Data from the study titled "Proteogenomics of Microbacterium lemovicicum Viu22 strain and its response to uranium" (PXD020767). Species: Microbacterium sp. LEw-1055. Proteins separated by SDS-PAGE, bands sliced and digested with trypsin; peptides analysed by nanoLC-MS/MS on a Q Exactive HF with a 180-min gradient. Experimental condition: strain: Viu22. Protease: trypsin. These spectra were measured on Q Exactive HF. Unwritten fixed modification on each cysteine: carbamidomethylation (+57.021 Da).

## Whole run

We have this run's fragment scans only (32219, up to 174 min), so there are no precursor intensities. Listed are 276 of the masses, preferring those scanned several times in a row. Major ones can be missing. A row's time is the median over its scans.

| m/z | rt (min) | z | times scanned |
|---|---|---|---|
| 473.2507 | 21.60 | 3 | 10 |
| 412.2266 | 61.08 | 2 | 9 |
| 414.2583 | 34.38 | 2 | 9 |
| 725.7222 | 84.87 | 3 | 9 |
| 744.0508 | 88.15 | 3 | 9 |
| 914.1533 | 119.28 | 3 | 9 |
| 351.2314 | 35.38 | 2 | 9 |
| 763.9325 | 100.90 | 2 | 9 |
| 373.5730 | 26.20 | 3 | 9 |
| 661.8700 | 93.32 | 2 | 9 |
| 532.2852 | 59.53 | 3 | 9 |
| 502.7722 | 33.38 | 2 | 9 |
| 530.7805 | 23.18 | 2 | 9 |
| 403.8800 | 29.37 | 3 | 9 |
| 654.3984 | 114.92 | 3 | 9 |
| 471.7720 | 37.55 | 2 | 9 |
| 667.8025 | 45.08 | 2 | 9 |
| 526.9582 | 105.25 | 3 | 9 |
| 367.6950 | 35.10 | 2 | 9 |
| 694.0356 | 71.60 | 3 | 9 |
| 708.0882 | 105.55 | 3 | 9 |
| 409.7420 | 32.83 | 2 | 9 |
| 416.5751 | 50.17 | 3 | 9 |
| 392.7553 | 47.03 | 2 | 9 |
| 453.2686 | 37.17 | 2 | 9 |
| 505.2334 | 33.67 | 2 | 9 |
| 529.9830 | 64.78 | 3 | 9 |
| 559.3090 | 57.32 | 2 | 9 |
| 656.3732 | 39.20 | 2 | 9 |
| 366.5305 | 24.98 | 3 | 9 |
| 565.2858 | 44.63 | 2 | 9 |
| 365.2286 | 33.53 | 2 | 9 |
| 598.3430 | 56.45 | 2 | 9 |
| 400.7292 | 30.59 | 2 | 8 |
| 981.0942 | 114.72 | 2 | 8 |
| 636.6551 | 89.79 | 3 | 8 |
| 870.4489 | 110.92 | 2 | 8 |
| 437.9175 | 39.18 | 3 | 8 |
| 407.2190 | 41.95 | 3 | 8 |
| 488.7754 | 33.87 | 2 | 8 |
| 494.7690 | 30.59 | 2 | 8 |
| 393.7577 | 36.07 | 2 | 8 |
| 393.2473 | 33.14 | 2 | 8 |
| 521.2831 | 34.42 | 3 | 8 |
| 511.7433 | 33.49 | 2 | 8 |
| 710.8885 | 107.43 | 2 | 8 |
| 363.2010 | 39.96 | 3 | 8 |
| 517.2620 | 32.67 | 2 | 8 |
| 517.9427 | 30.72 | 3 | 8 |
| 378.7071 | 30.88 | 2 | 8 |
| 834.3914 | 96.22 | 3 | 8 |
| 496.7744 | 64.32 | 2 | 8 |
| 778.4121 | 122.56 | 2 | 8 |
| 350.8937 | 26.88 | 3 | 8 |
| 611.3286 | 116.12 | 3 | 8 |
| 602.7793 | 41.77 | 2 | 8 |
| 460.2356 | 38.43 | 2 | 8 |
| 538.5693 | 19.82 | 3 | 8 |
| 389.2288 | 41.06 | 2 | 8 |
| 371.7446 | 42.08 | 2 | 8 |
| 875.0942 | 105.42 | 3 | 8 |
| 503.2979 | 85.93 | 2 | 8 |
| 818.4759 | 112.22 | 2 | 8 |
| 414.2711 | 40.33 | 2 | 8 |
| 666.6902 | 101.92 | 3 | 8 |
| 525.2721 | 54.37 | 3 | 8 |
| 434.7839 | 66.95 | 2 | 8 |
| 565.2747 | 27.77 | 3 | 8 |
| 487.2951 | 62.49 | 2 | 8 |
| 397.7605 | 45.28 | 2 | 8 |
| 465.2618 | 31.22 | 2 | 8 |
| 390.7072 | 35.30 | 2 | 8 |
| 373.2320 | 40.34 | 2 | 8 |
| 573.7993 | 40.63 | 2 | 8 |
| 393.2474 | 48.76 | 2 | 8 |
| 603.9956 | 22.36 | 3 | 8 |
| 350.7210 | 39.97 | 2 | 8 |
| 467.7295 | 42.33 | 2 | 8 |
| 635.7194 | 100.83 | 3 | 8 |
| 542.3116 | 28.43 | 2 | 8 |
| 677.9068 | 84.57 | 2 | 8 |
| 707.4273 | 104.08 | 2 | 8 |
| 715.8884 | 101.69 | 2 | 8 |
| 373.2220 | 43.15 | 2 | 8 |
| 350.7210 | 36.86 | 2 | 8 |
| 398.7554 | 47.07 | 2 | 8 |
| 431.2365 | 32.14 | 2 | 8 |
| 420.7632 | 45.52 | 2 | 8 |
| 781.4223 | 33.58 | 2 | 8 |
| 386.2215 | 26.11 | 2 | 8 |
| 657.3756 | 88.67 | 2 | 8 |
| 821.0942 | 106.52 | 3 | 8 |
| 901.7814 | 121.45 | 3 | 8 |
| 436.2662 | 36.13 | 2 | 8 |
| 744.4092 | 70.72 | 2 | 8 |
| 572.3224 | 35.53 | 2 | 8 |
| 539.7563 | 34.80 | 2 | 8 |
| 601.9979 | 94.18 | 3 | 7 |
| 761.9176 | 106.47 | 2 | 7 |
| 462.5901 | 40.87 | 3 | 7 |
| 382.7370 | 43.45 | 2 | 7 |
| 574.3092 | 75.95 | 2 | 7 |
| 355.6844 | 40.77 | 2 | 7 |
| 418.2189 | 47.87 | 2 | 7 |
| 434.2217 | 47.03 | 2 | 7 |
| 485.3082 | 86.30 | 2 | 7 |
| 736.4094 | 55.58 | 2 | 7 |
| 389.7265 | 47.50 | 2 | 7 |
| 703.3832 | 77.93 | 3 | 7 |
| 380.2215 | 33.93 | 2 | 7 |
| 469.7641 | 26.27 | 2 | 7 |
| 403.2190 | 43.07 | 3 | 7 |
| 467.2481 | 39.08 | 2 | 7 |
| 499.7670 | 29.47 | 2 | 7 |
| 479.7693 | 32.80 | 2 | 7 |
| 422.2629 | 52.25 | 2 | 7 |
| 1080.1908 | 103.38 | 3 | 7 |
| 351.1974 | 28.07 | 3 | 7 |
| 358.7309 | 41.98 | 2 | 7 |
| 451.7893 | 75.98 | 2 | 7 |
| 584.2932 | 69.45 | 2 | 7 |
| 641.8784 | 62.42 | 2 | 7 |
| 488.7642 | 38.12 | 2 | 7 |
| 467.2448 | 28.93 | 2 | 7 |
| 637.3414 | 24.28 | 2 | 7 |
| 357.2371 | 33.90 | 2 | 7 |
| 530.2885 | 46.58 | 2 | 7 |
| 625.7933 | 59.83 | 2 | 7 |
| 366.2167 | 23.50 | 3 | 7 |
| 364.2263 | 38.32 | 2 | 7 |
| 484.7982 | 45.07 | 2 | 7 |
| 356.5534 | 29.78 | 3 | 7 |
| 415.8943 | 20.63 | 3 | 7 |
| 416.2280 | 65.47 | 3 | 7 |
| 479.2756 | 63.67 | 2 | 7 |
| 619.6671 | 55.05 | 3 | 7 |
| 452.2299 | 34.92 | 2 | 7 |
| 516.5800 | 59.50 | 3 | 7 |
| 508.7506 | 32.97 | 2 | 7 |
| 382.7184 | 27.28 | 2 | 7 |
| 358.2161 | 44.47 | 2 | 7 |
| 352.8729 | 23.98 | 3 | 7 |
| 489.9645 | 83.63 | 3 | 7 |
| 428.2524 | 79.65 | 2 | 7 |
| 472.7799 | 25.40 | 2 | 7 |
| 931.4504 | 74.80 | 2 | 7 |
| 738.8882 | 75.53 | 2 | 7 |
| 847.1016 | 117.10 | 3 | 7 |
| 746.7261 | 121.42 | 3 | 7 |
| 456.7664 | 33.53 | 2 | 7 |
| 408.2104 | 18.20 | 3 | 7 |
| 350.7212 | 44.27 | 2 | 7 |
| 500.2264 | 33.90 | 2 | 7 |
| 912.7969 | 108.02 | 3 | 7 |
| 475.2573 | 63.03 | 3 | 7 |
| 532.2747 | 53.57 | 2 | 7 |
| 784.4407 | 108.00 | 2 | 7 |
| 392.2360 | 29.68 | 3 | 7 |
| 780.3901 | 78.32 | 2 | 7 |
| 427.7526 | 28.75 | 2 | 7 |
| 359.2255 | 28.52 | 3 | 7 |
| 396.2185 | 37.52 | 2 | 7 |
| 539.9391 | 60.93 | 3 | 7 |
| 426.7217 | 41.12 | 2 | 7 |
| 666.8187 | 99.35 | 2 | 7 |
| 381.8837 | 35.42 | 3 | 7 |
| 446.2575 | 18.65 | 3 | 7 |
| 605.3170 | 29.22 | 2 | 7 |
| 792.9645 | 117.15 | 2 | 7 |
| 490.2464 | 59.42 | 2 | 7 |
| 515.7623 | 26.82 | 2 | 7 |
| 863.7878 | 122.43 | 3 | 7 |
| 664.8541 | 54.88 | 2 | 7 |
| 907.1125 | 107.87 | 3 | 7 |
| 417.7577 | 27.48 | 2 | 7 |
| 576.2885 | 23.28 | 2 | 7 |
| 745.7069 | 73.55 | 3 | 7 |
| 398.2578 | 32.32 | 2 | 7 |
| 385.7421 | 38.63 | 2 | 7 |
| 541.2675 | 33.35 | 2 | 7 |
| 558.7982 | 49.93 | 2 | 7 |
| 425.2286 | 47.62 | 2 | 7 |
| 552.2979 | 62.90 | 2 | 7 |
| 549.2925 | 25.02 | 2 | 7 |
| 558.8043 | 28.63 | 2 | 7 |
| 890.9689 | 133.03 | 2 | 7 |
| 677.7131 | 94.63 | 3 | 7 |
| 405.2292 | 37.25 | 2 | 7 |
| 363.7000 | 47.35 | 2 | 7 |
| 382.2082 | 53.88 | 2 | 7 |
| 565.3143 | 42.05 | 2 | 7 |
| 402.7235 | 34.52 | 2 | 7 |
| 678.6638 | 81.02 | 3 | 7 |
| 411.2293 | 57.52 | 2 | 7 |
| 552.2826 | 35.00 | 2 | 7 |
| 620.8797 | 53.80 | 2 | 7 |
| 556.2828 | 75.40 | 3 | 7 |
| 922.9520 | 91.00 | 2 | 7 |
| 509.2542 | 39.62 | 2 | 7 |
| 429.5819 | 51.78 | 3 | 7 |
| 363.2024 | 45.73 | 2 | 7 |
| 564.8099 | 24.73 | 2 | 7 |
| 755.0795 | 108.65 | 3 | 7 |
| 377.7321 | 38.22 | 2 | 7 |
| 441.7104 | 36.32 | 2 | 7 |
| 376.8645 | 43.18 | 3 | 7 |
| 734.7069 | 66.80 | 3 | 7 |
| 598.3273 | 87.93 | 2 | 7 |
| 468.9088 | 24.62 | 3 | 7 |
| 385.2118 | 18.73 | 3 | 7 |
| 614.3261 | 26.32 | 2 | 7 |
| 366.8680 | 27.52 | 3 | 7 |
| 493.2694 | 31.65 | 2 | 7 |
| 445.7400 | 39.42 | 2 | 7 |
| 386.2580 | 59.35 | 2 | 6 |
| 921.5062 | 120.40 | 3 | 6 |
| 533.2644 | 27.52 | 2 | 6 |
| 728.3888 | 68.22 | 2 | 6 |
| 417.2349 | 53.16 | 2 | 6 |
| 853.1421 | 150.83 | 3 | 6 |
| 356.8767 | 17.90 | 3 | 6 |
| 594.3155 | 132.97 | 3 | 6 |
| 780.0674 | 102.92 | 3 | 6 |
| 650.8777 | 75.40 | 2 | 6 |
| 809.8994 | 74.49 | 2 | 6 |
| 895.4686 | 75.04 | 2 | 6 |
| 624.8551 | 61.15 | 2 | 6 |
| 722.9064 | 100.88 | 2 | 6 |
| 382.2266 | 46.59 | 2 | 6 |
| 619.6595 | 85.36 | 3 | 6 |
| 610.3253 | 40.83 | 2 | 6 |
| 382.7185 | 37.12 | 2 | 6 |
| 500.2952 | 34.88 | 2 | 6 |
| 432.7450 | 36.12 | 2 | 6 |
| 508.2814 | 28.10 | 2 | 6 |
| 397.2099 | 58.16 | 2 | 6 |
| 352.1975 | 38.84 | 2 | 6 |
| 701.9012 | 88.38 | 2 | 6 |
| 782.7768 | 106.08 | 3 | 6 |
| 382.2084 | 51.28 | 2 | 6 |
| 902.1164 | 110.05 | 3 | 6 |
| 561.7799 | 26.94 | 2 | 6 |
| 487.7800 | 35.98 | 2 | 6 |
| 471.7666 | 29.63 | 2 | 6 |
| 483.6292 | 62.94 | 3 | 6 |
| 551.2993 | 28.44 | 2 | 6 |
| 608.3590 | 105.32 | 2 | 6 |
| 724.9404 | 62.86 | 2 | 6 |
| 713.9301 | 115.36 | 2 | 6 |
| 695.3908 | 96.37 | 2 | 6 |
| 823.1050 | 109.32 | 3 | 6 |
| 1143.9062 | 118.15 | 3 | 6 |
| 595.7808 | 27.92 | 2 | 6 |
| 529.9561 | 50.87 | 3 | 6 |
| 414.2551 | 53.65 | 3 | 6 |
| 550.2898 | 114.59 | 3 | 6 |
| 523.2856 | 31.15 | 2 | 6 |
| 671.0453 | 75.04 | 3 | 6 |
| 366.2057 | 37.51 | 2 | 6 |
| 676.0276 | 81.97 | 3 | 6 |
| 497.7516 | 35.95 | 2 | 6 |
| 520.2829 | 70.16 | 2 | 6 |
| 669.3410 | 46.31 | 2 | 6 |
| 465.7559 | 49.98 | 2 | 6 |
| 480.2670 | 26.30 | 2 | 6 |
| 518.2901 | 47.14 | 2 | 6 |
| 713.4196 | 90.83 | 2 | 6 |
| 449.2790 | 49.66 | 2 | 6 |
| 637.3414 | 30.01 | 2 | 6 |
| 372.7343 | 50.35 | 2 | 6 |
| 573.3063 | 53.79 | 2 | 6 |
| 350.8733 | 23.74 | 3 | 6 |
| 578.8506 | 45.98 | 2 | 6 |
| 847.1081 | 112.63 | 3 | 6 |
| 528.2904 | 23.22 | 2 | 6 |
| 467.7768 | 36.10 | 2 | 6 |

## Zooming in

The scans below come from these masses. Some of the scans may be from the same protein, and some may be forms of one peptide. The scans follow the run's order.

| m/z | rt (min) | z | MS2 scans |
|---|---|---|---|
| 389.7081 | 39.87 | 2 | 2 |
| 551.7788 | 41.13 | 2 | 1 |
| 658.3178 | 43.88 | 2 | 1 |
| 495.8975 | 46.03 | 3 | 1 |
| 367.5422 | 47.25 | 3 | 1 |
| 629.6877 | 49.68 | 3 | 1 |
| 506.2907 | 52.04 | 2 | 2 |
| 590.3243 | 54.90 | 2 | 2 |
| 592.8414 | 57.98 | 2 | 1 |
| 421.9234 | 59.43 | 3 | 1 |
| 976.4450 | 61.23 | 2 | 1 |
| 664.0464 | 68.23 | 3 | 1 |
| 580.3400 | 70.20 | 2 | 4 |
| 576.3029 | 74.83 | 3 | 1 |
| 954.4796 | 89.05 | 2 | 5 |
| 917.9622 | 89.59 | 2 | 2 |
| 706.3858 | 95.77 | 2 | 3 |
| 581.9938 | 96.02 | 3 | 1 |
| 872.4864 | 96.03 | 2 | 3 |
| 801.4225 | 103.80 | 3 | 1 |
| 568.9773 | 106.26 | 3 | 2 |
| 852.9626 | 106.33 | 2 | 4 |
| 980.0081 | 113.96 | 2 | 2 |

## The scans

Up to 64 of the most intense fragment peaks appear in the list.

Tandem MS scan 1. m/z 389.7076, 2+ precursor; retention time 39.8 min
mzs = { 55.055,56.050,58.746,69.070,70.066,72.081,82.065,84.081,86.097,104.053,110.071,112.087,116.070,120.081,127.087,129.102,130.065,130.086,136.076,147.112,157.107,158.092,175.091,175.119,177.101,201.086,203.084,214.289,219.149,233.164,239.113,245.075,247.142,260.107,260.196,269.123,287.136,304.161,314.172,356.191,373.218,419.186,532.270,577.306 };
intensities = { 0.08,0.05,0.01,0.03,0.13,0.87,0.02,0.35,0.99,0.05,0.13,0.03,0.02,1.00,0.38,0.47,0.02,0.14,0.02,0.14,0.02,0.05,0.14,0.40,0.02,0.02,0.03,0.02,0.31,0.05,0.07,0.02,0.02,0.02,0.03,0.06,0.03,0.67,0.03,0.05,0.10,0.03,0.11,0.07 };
Proposed peptides: unassigned

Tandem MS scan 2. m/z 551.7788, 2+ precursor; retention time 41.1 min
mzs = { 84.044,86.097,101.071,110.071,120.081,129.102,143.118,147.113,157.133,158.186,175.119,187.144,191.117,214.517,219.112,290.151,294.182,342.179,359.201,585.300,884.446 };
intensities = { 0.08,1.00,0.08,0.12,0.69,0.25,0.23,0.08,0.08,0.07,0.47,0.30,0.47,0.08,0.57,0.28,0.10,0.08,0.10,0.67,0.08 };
Proposed peptides:
#1 AFAVEPEPSR (firm, 99%)
Peaks accounted for: {"immonium E-H2O": 84.044, "immonium F": 120.081, "y1": 175.119, "a2": 191.117, "b2": 219.112, "b3": 290.151, "y3-NH3": 342.179, "y3": 359.201, "y5": 585.300, "y8": 884.446}

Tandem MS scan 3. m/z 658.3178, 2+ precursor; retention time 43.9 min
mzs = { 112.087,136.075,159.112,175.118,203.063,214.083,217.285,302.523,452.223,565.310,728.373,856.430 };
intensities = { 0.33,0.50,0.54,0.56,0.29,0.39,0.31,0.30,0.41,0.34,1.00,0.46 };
Proposed peptides:
#1 VSSDAQYLYNR (firm, 99%)
Peaks accounted for: {"immonium R-NH3": 112.087, "immonium Y": 136.075, "a2": 159.112, "y1": 175.118, "y3": 452.223, "y4": 565.310, "y5": 728.373, "y6": 856.430}

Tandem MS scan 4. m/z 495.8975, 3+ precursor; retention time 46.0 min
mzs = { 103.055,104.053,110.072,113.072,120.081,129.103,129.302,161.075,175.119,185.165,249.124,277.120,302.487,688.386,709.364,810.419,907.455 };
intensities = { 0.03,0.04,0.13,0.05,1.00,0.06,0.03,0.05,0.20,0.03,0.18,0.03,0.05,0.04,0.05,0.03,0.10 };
Proposed peptides:
#1 FEGMNPTGSFKDR (good, 90%)
From: Threonine synthase (NS220_16735, A0A147ET49, Microbacterium testaceum)
Peaks accounted for: {"immonium M": 104.053, "immonium F": 120.081, "y1": 175.119, "a2": 249.124, "b2": 277.120, "y6": 709.364, "y7": 810.419, "y8": 907.455}

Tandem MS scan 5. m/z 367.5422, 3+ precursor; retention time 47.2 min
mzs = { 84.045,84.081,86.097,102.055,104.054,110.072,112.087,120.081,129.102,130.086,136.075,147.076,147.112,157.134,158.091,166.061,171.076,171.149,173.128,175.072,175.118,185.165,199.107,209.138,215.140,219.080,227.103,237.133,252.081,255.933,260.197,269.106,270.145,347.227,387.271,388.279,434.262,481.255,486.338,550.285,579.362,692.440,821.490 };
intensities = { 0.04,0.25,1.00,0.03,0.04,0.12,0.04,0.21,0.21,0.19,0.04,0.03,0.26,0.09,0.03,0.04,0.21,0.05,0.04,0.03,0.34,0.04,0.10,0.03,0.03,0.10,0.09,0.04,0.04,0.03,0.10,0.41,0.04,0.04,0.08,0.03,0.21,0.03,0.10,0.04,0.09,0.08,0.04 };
Proposed peptides:
#1 MHVLSVSSLK (firm, 99%)
From: Chromosome partitioning protein ParA (NS220_04370, A0A147EZQ4, Microbacterium testaceum)
Peaks accounted for: {"immonium K-NH3": 84.081, "immonium L/I": 86.097, "immonium M": 104.054, "immonium H": 110.072, "y1-H2O": 129.102, "y1-NH3": 130.086, "internal SS-CO": 147.076, "y1": 147.112, "internal SS": 175.072, "internal HV-CO": 209.138, "internal HV": 237.133, "y2": 260.197, "b2": 269.106, "y3": 347.227, "y4": 434.262, "b4": 481.255, "b5-H2O": 550.285}

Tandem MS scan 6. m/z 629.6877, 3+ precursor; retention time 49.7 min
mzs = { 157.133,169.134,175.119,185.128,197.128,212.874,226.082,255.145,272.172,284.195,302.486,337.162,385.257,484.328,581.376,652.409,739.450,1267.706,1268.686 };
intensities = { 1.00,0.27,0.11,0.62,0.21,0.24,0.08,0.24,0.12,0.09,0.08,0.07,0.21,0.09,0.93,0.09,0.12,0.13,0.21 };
Proposed peptides:
#1 ALVAQHPVSASSSAPVLPR (firm, 99%)
Peaks accounted for: {"a2": 157.133, "internal PV-CO": 169.134, "y1": 175.119, "b2": 185.128, "internal PV": 197.128, "y2-NH3": 255.145, "y2": 272.172, "b3": 284.195, "internal AQH": 337.162, "y3": 385.257, "y4": 484.328, "y5": 581.376, "y6": 652.409, "y7": 739.450, "y13": 1267.706}

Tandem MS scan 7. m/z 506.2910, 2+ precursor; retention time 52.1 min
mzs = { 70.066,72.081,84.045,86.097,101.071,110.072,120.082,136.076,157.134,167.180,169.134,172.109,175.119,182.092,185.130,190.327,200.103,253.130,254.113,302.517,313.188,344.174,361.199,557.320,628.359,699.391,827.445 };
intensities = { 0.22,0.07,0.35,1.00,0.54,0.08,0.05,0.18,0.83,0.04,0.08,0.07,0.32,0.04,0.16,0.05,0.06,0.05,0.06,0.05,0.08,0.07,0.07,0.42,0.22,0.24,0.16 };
Proposed peptides:
#1 AIQAAPVWR (firm, 99%)
Peaks accounted for: {"immonium P": 70.066, "immonium V": 72.081, "immonium Q-NH3": 84.045, "immonium L/I": 86.097, "immonium Q": 101.071, "a2": 157.134, "internal QA-CO": 172.109, "y1": 175.119, "b2": 185.130, "internal QA": 200.103, "b3": 313.188, "y2-NH3": 344.174, "y2": 361.199, "y4": 557.320, "y5": 628.359, "y6": 699.391, "y7": 827.445}

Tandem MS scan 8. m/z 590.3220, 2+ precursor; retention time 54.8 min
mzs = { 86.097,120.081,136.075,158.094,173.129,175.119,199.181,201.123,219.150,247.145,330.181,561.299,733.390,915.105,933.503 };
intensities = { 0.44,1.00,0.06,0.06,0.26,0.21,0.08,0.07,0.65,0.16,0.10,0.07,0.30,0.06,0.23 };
Proposed peptides:
#1 FVTVTAVTGER (good, 90%)
Peaks accounted for: {"immonium F": 120.081, "y1-NH3": 158.094, "internal VT-CO": 173.129, "y1": 175.119, "internal VT": 201.123, "a2": 219.150, "b2": 247.145, "b3-H2O": 330.181, "y5": 561.299, "y7": 733.390, "y9": 933.503}

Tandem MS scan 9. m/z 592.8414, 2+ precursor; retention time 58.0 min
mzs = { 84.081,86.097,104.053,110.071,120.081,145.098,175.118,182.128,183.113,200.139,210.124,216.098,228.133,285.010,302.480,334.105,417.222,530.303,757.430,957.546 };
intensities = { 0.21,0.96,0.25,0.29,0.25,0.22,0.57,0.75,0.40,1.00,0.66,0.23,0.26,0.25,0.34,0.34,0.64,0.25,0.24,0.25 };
Proposed peptides:
#1 QVVTNLLGNAR (firm, 99%)
From: histidine kinase (NS220_17455, A0A147ESJ0, Microbacterium testaceum)
Peaks accounted for: {"immonium L/I": 86.097, "y1": 175.118, "a2": 200.139, "b2-H2O": 210.124, "internal TN": 216.098, "b2": 228.133, "y4": 417.222, "y5": 530.303, "y7": 757.430, "y9": 957.546}

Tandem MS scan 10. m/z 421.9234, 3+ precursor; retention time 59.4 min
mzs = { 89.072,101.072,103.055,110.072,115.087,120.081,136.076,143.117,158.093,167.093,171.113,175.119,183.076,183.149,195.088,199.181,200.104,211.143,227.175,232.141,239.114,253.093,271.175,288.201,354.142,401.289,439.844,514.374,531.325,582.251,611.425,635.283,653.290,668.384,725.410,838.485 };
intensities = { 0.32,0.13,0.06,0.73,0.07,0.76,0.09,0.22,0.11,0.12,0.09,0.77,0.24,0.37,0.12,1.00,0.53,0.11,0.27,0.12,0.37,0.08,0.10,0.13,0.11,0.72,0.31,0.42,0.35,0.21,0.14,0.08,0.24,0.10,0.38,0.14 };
Proposed peptides:
#1 LIAQLGHSVLGR (firm, 99%)
Peaks accounted for: {"immonium Q": 101.072, "immonium H": 110.072, "y1-NH3": 158.093, "y1": 175.119, "a2": 199.181, "b2": 227.175, "y2": 232.141, "y5": 531.325, "y6": 668.384, "y7": 725.410, "y8": 838.485}
Probable co-eluting peptide: THDLDAPILIR (3+), giving b2 239.114, y2 288.201, b3 354.142, y3 401.289, y4 514.374, b5 582.251, y5 611.425, b6 653.290

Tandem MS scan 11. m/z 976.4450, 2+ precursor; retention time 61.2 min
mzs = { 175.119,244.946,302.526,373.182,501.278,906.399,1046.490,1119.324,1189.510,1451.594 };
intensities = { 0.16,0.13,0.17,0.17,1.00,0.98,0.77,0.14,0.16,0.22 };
Proposed peptides:
#1 SERPSSFDPADFDAPTGR (good, 90%)
Peaks accounted for: {"y1": 175.119, "b3": 373.182, "y5": 501.278, "b8": 906.399, "y10": 1046.490, "b11": 1189.510, "b13": 1451.594}

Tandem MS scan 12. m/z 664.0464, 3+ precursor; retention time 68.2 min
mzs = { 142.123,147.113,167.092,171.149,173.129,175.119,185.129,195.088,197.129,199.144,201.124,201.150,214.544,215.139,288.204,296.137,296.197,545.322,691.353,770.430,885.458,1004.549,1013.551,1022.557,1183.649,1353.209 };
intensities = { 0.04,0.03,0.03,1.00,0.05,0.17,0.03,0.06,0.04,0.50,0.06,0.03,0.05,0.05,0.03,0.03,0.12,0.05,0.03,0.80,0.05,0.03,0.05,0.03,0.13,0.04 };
Proposed peptides:
#1 VVLTVTGHGLKDPQWALR (good, 90%)
From: Threonine synthase (NS220_16735, A0A147ET49, Microbacterium testaceum)
Peaks accounted for: {"internal GH-CO": 167.092, "a2": 171.149, "internal TV-CO": 173.129, "y1": 175.119, "internal AL": 185.129, "internal GH": 195.088, "internal LT-H2O": 197.129, "b2": 199.144, "internal TV": 201.124, "internal LT": 215.139, "y2": 288.204, "internal TGH": 296.137, "y4": 545.322, "y6": 770.430, "y7": 885.458, "y8": 1013.551, "y10": 1183.649}

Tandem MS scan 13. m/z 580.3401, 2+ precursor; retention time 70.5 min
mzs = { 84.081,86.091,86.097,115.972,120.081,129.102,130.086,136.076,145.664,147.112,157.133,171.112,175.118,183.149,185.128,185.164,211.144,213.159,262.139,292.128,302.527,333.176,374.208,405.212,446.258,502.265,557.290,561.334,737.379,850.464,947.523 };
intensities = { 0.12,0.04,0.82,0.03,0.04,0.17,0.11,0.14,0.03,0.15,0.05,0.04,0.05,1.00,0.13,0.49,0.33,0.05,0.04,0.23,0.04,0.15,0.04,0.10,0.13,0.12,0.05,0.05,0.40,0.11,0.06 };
Proposed peptides:
#1 LVPIYQIADK (firm, 99%)
Peaks accounted for: {"immonium K-NH3": 84.081, "immonium L/I": 86.097, "y1-H2O": 129.102, "y1-NH3": 130.086, "immonium Y": 136.076, "y1": 147.112, "internal IA-CO": 157.133, "internal PI-CO": 183.149, "internal IA": 185.128, "a2": 185.164, "internal PI": 211.144, "b2": 213.159, "y2": 262.139, "internal YQ": 292.128, "y3": 333.176, "internal PIY": 374.208, "internal IYQ": 405.212, "y4": 446.258, "internal PIYQ": 502.265, "y5-NH3": 557.290, "y6": 737.379, "y7": 850.464, "y8": 947.523}

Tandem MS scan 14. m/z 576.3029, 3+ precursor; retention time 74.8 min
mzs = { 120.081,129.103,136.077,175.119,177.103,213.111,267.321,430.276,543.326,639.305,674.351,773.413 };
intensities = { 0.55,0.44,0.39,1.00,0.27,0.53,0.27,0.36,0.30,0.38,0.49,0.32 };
Proposed peptides:
#1 HTSALELTTVEDLAAR (good, 90%)
Peaks accounted for: {"y1": 175.119, "y4": 430.276, "b6": 639.305, "y6": 674.351, "y7": 773.413}

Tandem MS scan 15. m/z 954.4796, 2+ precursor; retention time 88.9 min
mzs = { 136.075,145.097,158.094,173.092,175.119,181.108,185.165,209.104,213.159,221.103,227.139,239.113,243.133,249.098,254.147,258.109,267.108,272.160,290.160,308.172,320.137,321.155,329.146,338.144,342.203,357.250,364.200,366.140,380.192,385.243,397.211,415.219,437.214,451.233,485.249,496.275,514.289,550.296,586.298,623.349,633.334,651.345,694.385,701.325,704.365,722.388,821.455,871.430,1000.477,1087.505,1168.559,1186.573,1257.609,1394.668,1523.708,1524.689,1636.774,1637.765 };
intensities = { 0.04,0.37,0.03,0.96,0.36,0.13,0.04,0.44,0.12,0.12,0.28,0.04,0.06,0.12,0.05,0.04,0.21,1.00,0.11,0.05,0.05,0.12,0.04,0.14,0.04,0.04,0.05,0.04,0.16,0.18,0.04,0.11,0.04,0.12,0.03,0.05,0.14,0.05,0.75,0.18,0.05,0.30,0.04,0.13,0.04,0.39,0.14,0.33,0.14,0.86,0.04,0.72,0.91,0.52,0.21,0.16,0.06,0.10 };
Proposed peptides:
#1 TAVLEHAVSEGLDTFYR (firm, 99%)
Peaks accounted for: {"immonium Y": 136.075, "a2": 145.097, "y1-NH3": 158.094, "b2": 173.092, "y1": 175.119, "internal HA-CO": 181.108, "internal VL-CO": 185.165, "internal HA": 209.104, "internal VL": 213.159, "internal EH-CO": 239.113, "internal LE": 243.133, "internal EH-H2O": 249.098, "b3-H2O": 254.147, "internal EH": 267.108, "b3": 272.160, "internal HAV": 308.172, "internal EHA-H2O": 320.137, "y2-NH3": 321.155, "internal EHA": 338.144, "internal VLE": 342.203, "a4": 357.250, "internal LEH": 380.192, "b4": 385.243, "internal EHAV": 437.214, "internal LEHA": 451.233, "y3": 485.249, "b5-H2O": 496.275, "b5": 514.289, "y4": 586.298, "a6": 623.349, "b6-H2O": 633.334, "b6": 651.345, "a7": 694.385, "y5": 701.325, "b7": 722.388, "b8": 821.455, "y7": 871.430, "y8": 1000.477, "y9": 1087.505, "y10-H2O": 1168.559, "y10": 1186.573, "y11": 1257.609, "y12": 1394.668, "y13": 1523.708}

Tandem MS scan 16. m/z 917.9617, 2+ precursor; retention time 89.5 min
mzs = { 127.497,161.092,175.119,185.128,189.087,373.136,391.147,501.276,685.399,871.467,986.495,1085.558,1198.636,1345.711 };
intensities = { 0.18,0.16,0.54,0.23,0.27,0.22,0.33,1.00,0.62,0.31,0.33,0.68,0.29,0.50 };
Proposed peptides:
#1 STSDVFLVDADALPQTR (firm, 99%)
Peaks accounted for: {"a2": 161.092, "y1": 175.119, "internal AL": 185.128, "b2": 189.087, "b4-H2O": 373.136, "b4": 391.147, "y4": 501.276, "y6": 685.399, "y8": 871.467, "y9": 986.495, "y10": 1085.558, "y11": 1198.636, "y12": 1345.711}

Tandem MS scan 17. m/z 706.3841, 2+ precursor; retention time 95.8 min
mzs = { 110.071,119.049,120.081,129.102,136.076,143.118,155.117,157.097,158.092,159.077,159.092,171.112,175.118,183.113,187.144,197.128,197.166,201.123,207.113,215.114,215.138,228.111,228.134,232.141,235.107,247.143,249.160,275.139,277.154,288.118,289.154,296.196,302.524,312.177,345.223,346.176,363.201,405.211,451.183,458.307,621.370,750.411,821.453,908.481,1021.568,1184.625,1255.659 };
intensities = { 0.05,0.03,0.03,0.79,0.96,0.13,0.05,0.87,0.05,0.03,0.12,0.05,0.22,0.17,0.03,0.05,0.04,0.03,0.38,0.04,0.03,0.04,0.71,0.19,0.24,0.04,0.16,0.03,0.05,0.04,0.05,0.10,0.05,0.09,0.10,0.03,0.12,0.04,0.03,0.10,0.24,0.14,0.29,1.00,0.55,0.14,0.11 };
Proposed peptides:
#1 GVAYLSAEYLLGR (firm, 99%)
Peaks accounted for: {"a2": 129.102, "immonium Y": 136.076, "internal VA-CO": 143.118, "b2": 157.097, "y1-NH3": 158.092, "internal SA": 159.077, "internal VA": 171.112, "y1": 175.118, "internal LS-H2O": 183.113, "internal LS": 201.123, "internal AY-CO": 207.113, "y2-NH3": 215.114, "b3": 228.134, "y2": 232.141, "internal AY": 235.107, "internal YL-CO": 249.160, "internal YL": 277.154, "internal SAE": 288.118, "y3": 345.223, "internal SAEY": 451.183, "y4": 458.307, "y5": 621.370, "y6": 750.411, "y7": 821.453, "y8": 908.481, "y9": 1021.568, "y10": 1184.625, "y11": 1255.659}

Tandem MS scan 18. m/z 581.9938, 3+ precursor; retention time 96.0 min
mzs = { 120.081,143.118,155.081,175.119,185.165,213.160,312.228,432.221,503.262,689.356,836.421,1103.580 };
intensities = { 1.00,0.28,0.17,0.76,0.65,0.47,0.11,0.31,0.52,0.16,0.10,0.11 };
Proposed peptides:
#1 VIVVTEPGLFSVAAADR (firm, 99%)
From: Chromosome partitioning protein ParA (NS220_04370, A0A147EZQ4, Microbacterium testaceum)
Peaks accounted for: {"immonium F": 120.081, "internal PG": 155.081, "y1": 175.119, "a2": 185.165, "b2": 213.160, "b3": 312.228, "y4": 432.221, "y5": 503.262, "y7": 689.356, "y8": 836.421, "y11": 1103.580}

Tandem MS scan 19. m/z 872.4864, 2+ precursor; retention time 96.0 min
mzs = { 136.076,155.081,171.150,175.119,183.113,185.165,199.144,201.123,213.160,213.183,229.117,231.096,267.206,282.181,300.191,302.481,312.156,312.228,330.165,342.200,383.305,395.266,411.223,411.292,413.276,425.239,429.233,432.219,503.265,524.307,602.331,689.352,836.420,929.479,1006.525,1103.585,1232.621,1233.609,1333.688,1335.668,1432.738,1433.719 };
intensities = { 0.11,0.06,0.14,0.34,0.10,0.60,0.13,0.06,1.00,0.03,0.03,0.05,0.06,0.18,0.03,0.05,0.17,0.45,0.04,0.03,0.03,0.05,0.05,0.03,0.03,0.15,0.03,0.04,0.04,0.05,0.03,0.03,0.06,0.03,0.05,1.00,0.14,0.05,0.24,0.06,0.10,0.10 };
Same neutral mass as scan 18, at another charge and at about the same time. Shared peaks include scan 18's b2, b3, y1, y4, y5, y7, y8 and y11.
Proposed peptides:
#1 VIVVTEPGLFSVAAADR (firm, 99%)
From: Chromosome partitioning protein ParA (NS220_04370, A0A147EZQ4, Microbacterium testaceum)
Peaks accounted for: {"internal PG": 155.081, "internal VV-CO": 171.150, "y1": 175.119, "internal VT-H2O": 183.113, "a2": 185.165, "internal VV": 199.144, "internal VT": 201.123, "b2": 213.160, "internal TE": 231.096, "internal VVT-H2O": 282.181, "internal VVT": 300.191, "internal VTE-H2O": 312.156, "b3": 312.228, "internal VTE": 330.165, "b4": 411.292, "internal IVVT": 413.276, "internal VVTE": 429.233, "y4": 432.219, "y5": 503.265, "y6": 602.331, "y7": 689.352, "y8": 836.420, "y10": 1006.525, "y11": 1103.585, "y12": 1232.621, "y13": 1333.688, "y14": 1432.738}

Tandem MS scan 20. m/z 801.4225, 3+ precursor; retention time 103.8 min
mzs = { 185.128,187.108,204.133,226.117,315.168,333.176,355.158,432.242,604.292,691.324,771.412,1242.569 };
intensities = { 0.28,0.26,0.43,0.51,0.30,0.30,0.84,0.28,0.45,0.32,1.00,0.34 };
Proposed peptides:
#1 MVGRVEVPQEAFIAALSGDVEGK (good, 90%)
From: Elongation factor 4 (lepA, A0AAJ5VDQ4, Microbacterium maritypicum)
Peaks accounted for: {"internal IA": 185.128, "y2-NH3": 187.108, "y2": 204.133, "internal PQ": 226.117, "y3-H2O": 315.168, "y3": 333.176, "internal PQE": 355.158, "y4": 432.242, "y6": 604.292, "y7": 691.324, "b7": 771.412}

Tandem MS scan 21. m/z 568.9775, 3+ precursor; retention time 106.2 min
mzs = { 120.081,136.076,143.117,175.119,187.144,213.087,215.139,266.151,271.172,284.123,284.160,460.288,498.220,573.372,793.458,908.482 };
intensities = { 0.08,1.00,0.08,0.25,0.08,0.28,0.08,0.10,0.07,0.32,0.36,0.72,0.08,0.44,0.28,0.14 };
Proposed peptides:
#1 LSTLPDAVDGYIATLR (good, 90%)
Peaks accounted for: {"immonium Y": 136.076, "y1": 175.119, "internal TL-CO": 187.144, "internal PD": 213.087, "internal TL": 215.139, "internal PDA": 284.123, "b3-H2O": 284.160, "y4": 460.288, "internal PDAVD": 498.220, "y5": 573.372, "y7": 793.458, "y8": 908.482}

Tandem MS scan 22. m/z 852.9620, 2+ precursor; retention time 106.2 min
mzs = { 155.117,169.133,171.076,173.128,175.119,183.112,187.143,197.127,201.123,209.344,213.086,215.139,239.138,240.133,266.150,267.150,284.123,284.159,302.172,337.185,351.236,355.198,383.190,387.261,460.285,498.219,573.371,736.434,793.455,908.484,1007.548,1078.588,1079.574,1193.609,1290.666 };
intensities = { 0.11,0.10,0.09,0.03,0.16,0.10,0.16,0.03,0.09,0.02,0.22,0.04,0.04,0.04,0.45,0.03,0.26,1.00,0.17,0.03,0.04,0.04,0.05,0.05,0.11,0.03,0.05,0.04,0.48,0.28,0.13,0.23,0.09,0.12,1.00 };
The same neutral mass as scan 21, in a different charge state and at about the same time. Shared peaks include that scan's y1, y4, y5, y7 and y8.
Proposed peptides:
#1 LSTLPDAVDGYIATLR (firm, 99%)
Peaks accounted for: {"a2": 173.128, "y1": 175.119, "b2-H2O": 183.112, "internal TL-CO": 187.143, "internal TL-H2O": 197.127, "b2": 201.123, "internal PD": 213.086, "internal TL": 215.139, "internal PDA": 284.123, "b3-H2O": 284.159, "b3": 302.172, "internal PDAV": 383.190, "y4": 460.285, "internal PDAVD": 498.219, "y5": 573.371, "y6": 736.434, "y7": 793.455, "y8": 908.484, "y9": 1007.548, "y10": 1078.588, "y11": 1193.609, "y12": 1290.666}

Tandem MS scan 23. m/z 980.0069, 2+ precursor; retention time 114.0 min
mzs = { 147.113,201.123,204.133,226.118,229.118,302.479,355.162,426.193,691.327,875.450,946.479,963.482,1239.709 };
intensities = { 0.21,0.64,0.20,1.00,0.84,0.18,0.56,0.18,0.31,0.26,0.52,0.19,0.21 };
Proposed peptides:
#1 VEVPQEAFIAALSGDVEGK (good, 90%)
From: Elongation factor 4 (lepA, A0AAJ5VDQ4, Microbacterium maritypicum)
Peaks accounted for: {"y1": 147.113, "a2": 201.123, "y2": 204.133, "internal PQ": 226.118, "b2": 229.118, "internal PQE": 355.162, "y7": 691.327, "y9": 875.450, "y10": 946.479}

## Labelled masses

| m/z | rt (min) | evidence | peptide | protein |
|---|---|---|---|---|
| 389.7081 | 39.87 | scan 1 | unknown | - |
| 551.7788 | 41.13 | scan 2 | AFAVEPEPSR | - |
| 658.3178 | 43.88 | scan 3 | VSSDAQYLYNR | - |
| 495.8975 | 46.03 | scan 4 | FEGMNPTGSFKDR | Threonine synthase (A0A147ET49) |
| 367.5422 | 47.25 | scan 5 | MHVLSVSSLK | Chromosome partitioning protein ParA (A0A147EZQ4) |
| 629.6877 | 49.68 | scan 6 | ALVAQHPVSASSSAPVLPR | - |
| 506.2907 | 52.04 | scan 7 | AIQAAPVWR | - |
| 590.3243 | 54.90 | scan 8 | FVTVTAVTGER | - |
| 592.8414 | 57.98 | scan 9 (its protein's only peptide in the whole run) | QVVTNLLGNAR | histidine kinase (A0A147ESJ0) (rests on one peptide) |
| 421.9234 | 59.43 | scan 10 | LIAQLGHSVLGR | - |
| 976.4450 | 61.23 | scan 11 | SERPSSFDPADFDAPTGR | - |
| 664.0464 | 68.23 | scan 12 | VVLTVTGHGLKDPQWALR | Threonine synthase (A0A147ET49) |
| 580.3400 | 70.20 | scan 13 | LVPIYQIADK | - |
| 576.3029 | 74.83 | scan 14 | HTSALELTTVEDLAAR | - |
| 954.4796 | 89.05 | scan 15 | TAVLEHAVSEGLDTFYR | - |
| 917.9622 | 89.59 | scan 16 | STSDVFLVDADALPQTR | - |
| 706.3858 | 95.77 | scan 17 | GVAYLSAEYLLGR | - |
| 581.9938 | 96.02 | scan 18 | VIVVTEPGLFSVAAADR | Chromosome partitioning protein ParA (A0A147EZQ4) |
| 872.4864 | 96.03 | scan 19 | VIVVTEPGLFSVAAADR | Chromosome partitioning protein ParA (A0A147EZQ4) |
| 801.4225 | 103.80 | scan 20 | MVGRVEVPQEAFIAALSGDVEGK | lepA |
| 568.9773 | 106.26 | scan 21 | LSTLPDAVDGYIATLR | - |
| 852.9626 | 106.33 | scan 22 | LSTLPDAVDGYIATLR | - |
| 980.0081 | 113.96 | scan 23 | VEVPQEAFIAALSGDVEGK | lepA |

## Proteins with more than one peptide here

- Scans 4 and 12: 2 peptides of Threonine synthase (NS220_16735, A0A147ET49, Microbacterium testaceum). These scans cover residues 52-64 and 313-330 of its 360 residues.
- Scans 5, 18 and 19: 2 peptides of Chromosome partitioning protein ParA (NS220_04370, A0A147EZQ4, Microbacterium testaceum). These scans cover residues 1-10 and 148-164 of its 270 residues.
- Scans 20 and 23: 2 peptides of Elongation factor 4 (lepA, A0AAJ5VDQ4, Microbacterium maritypicum). These scans cover residues 592-614 of its 617 residues.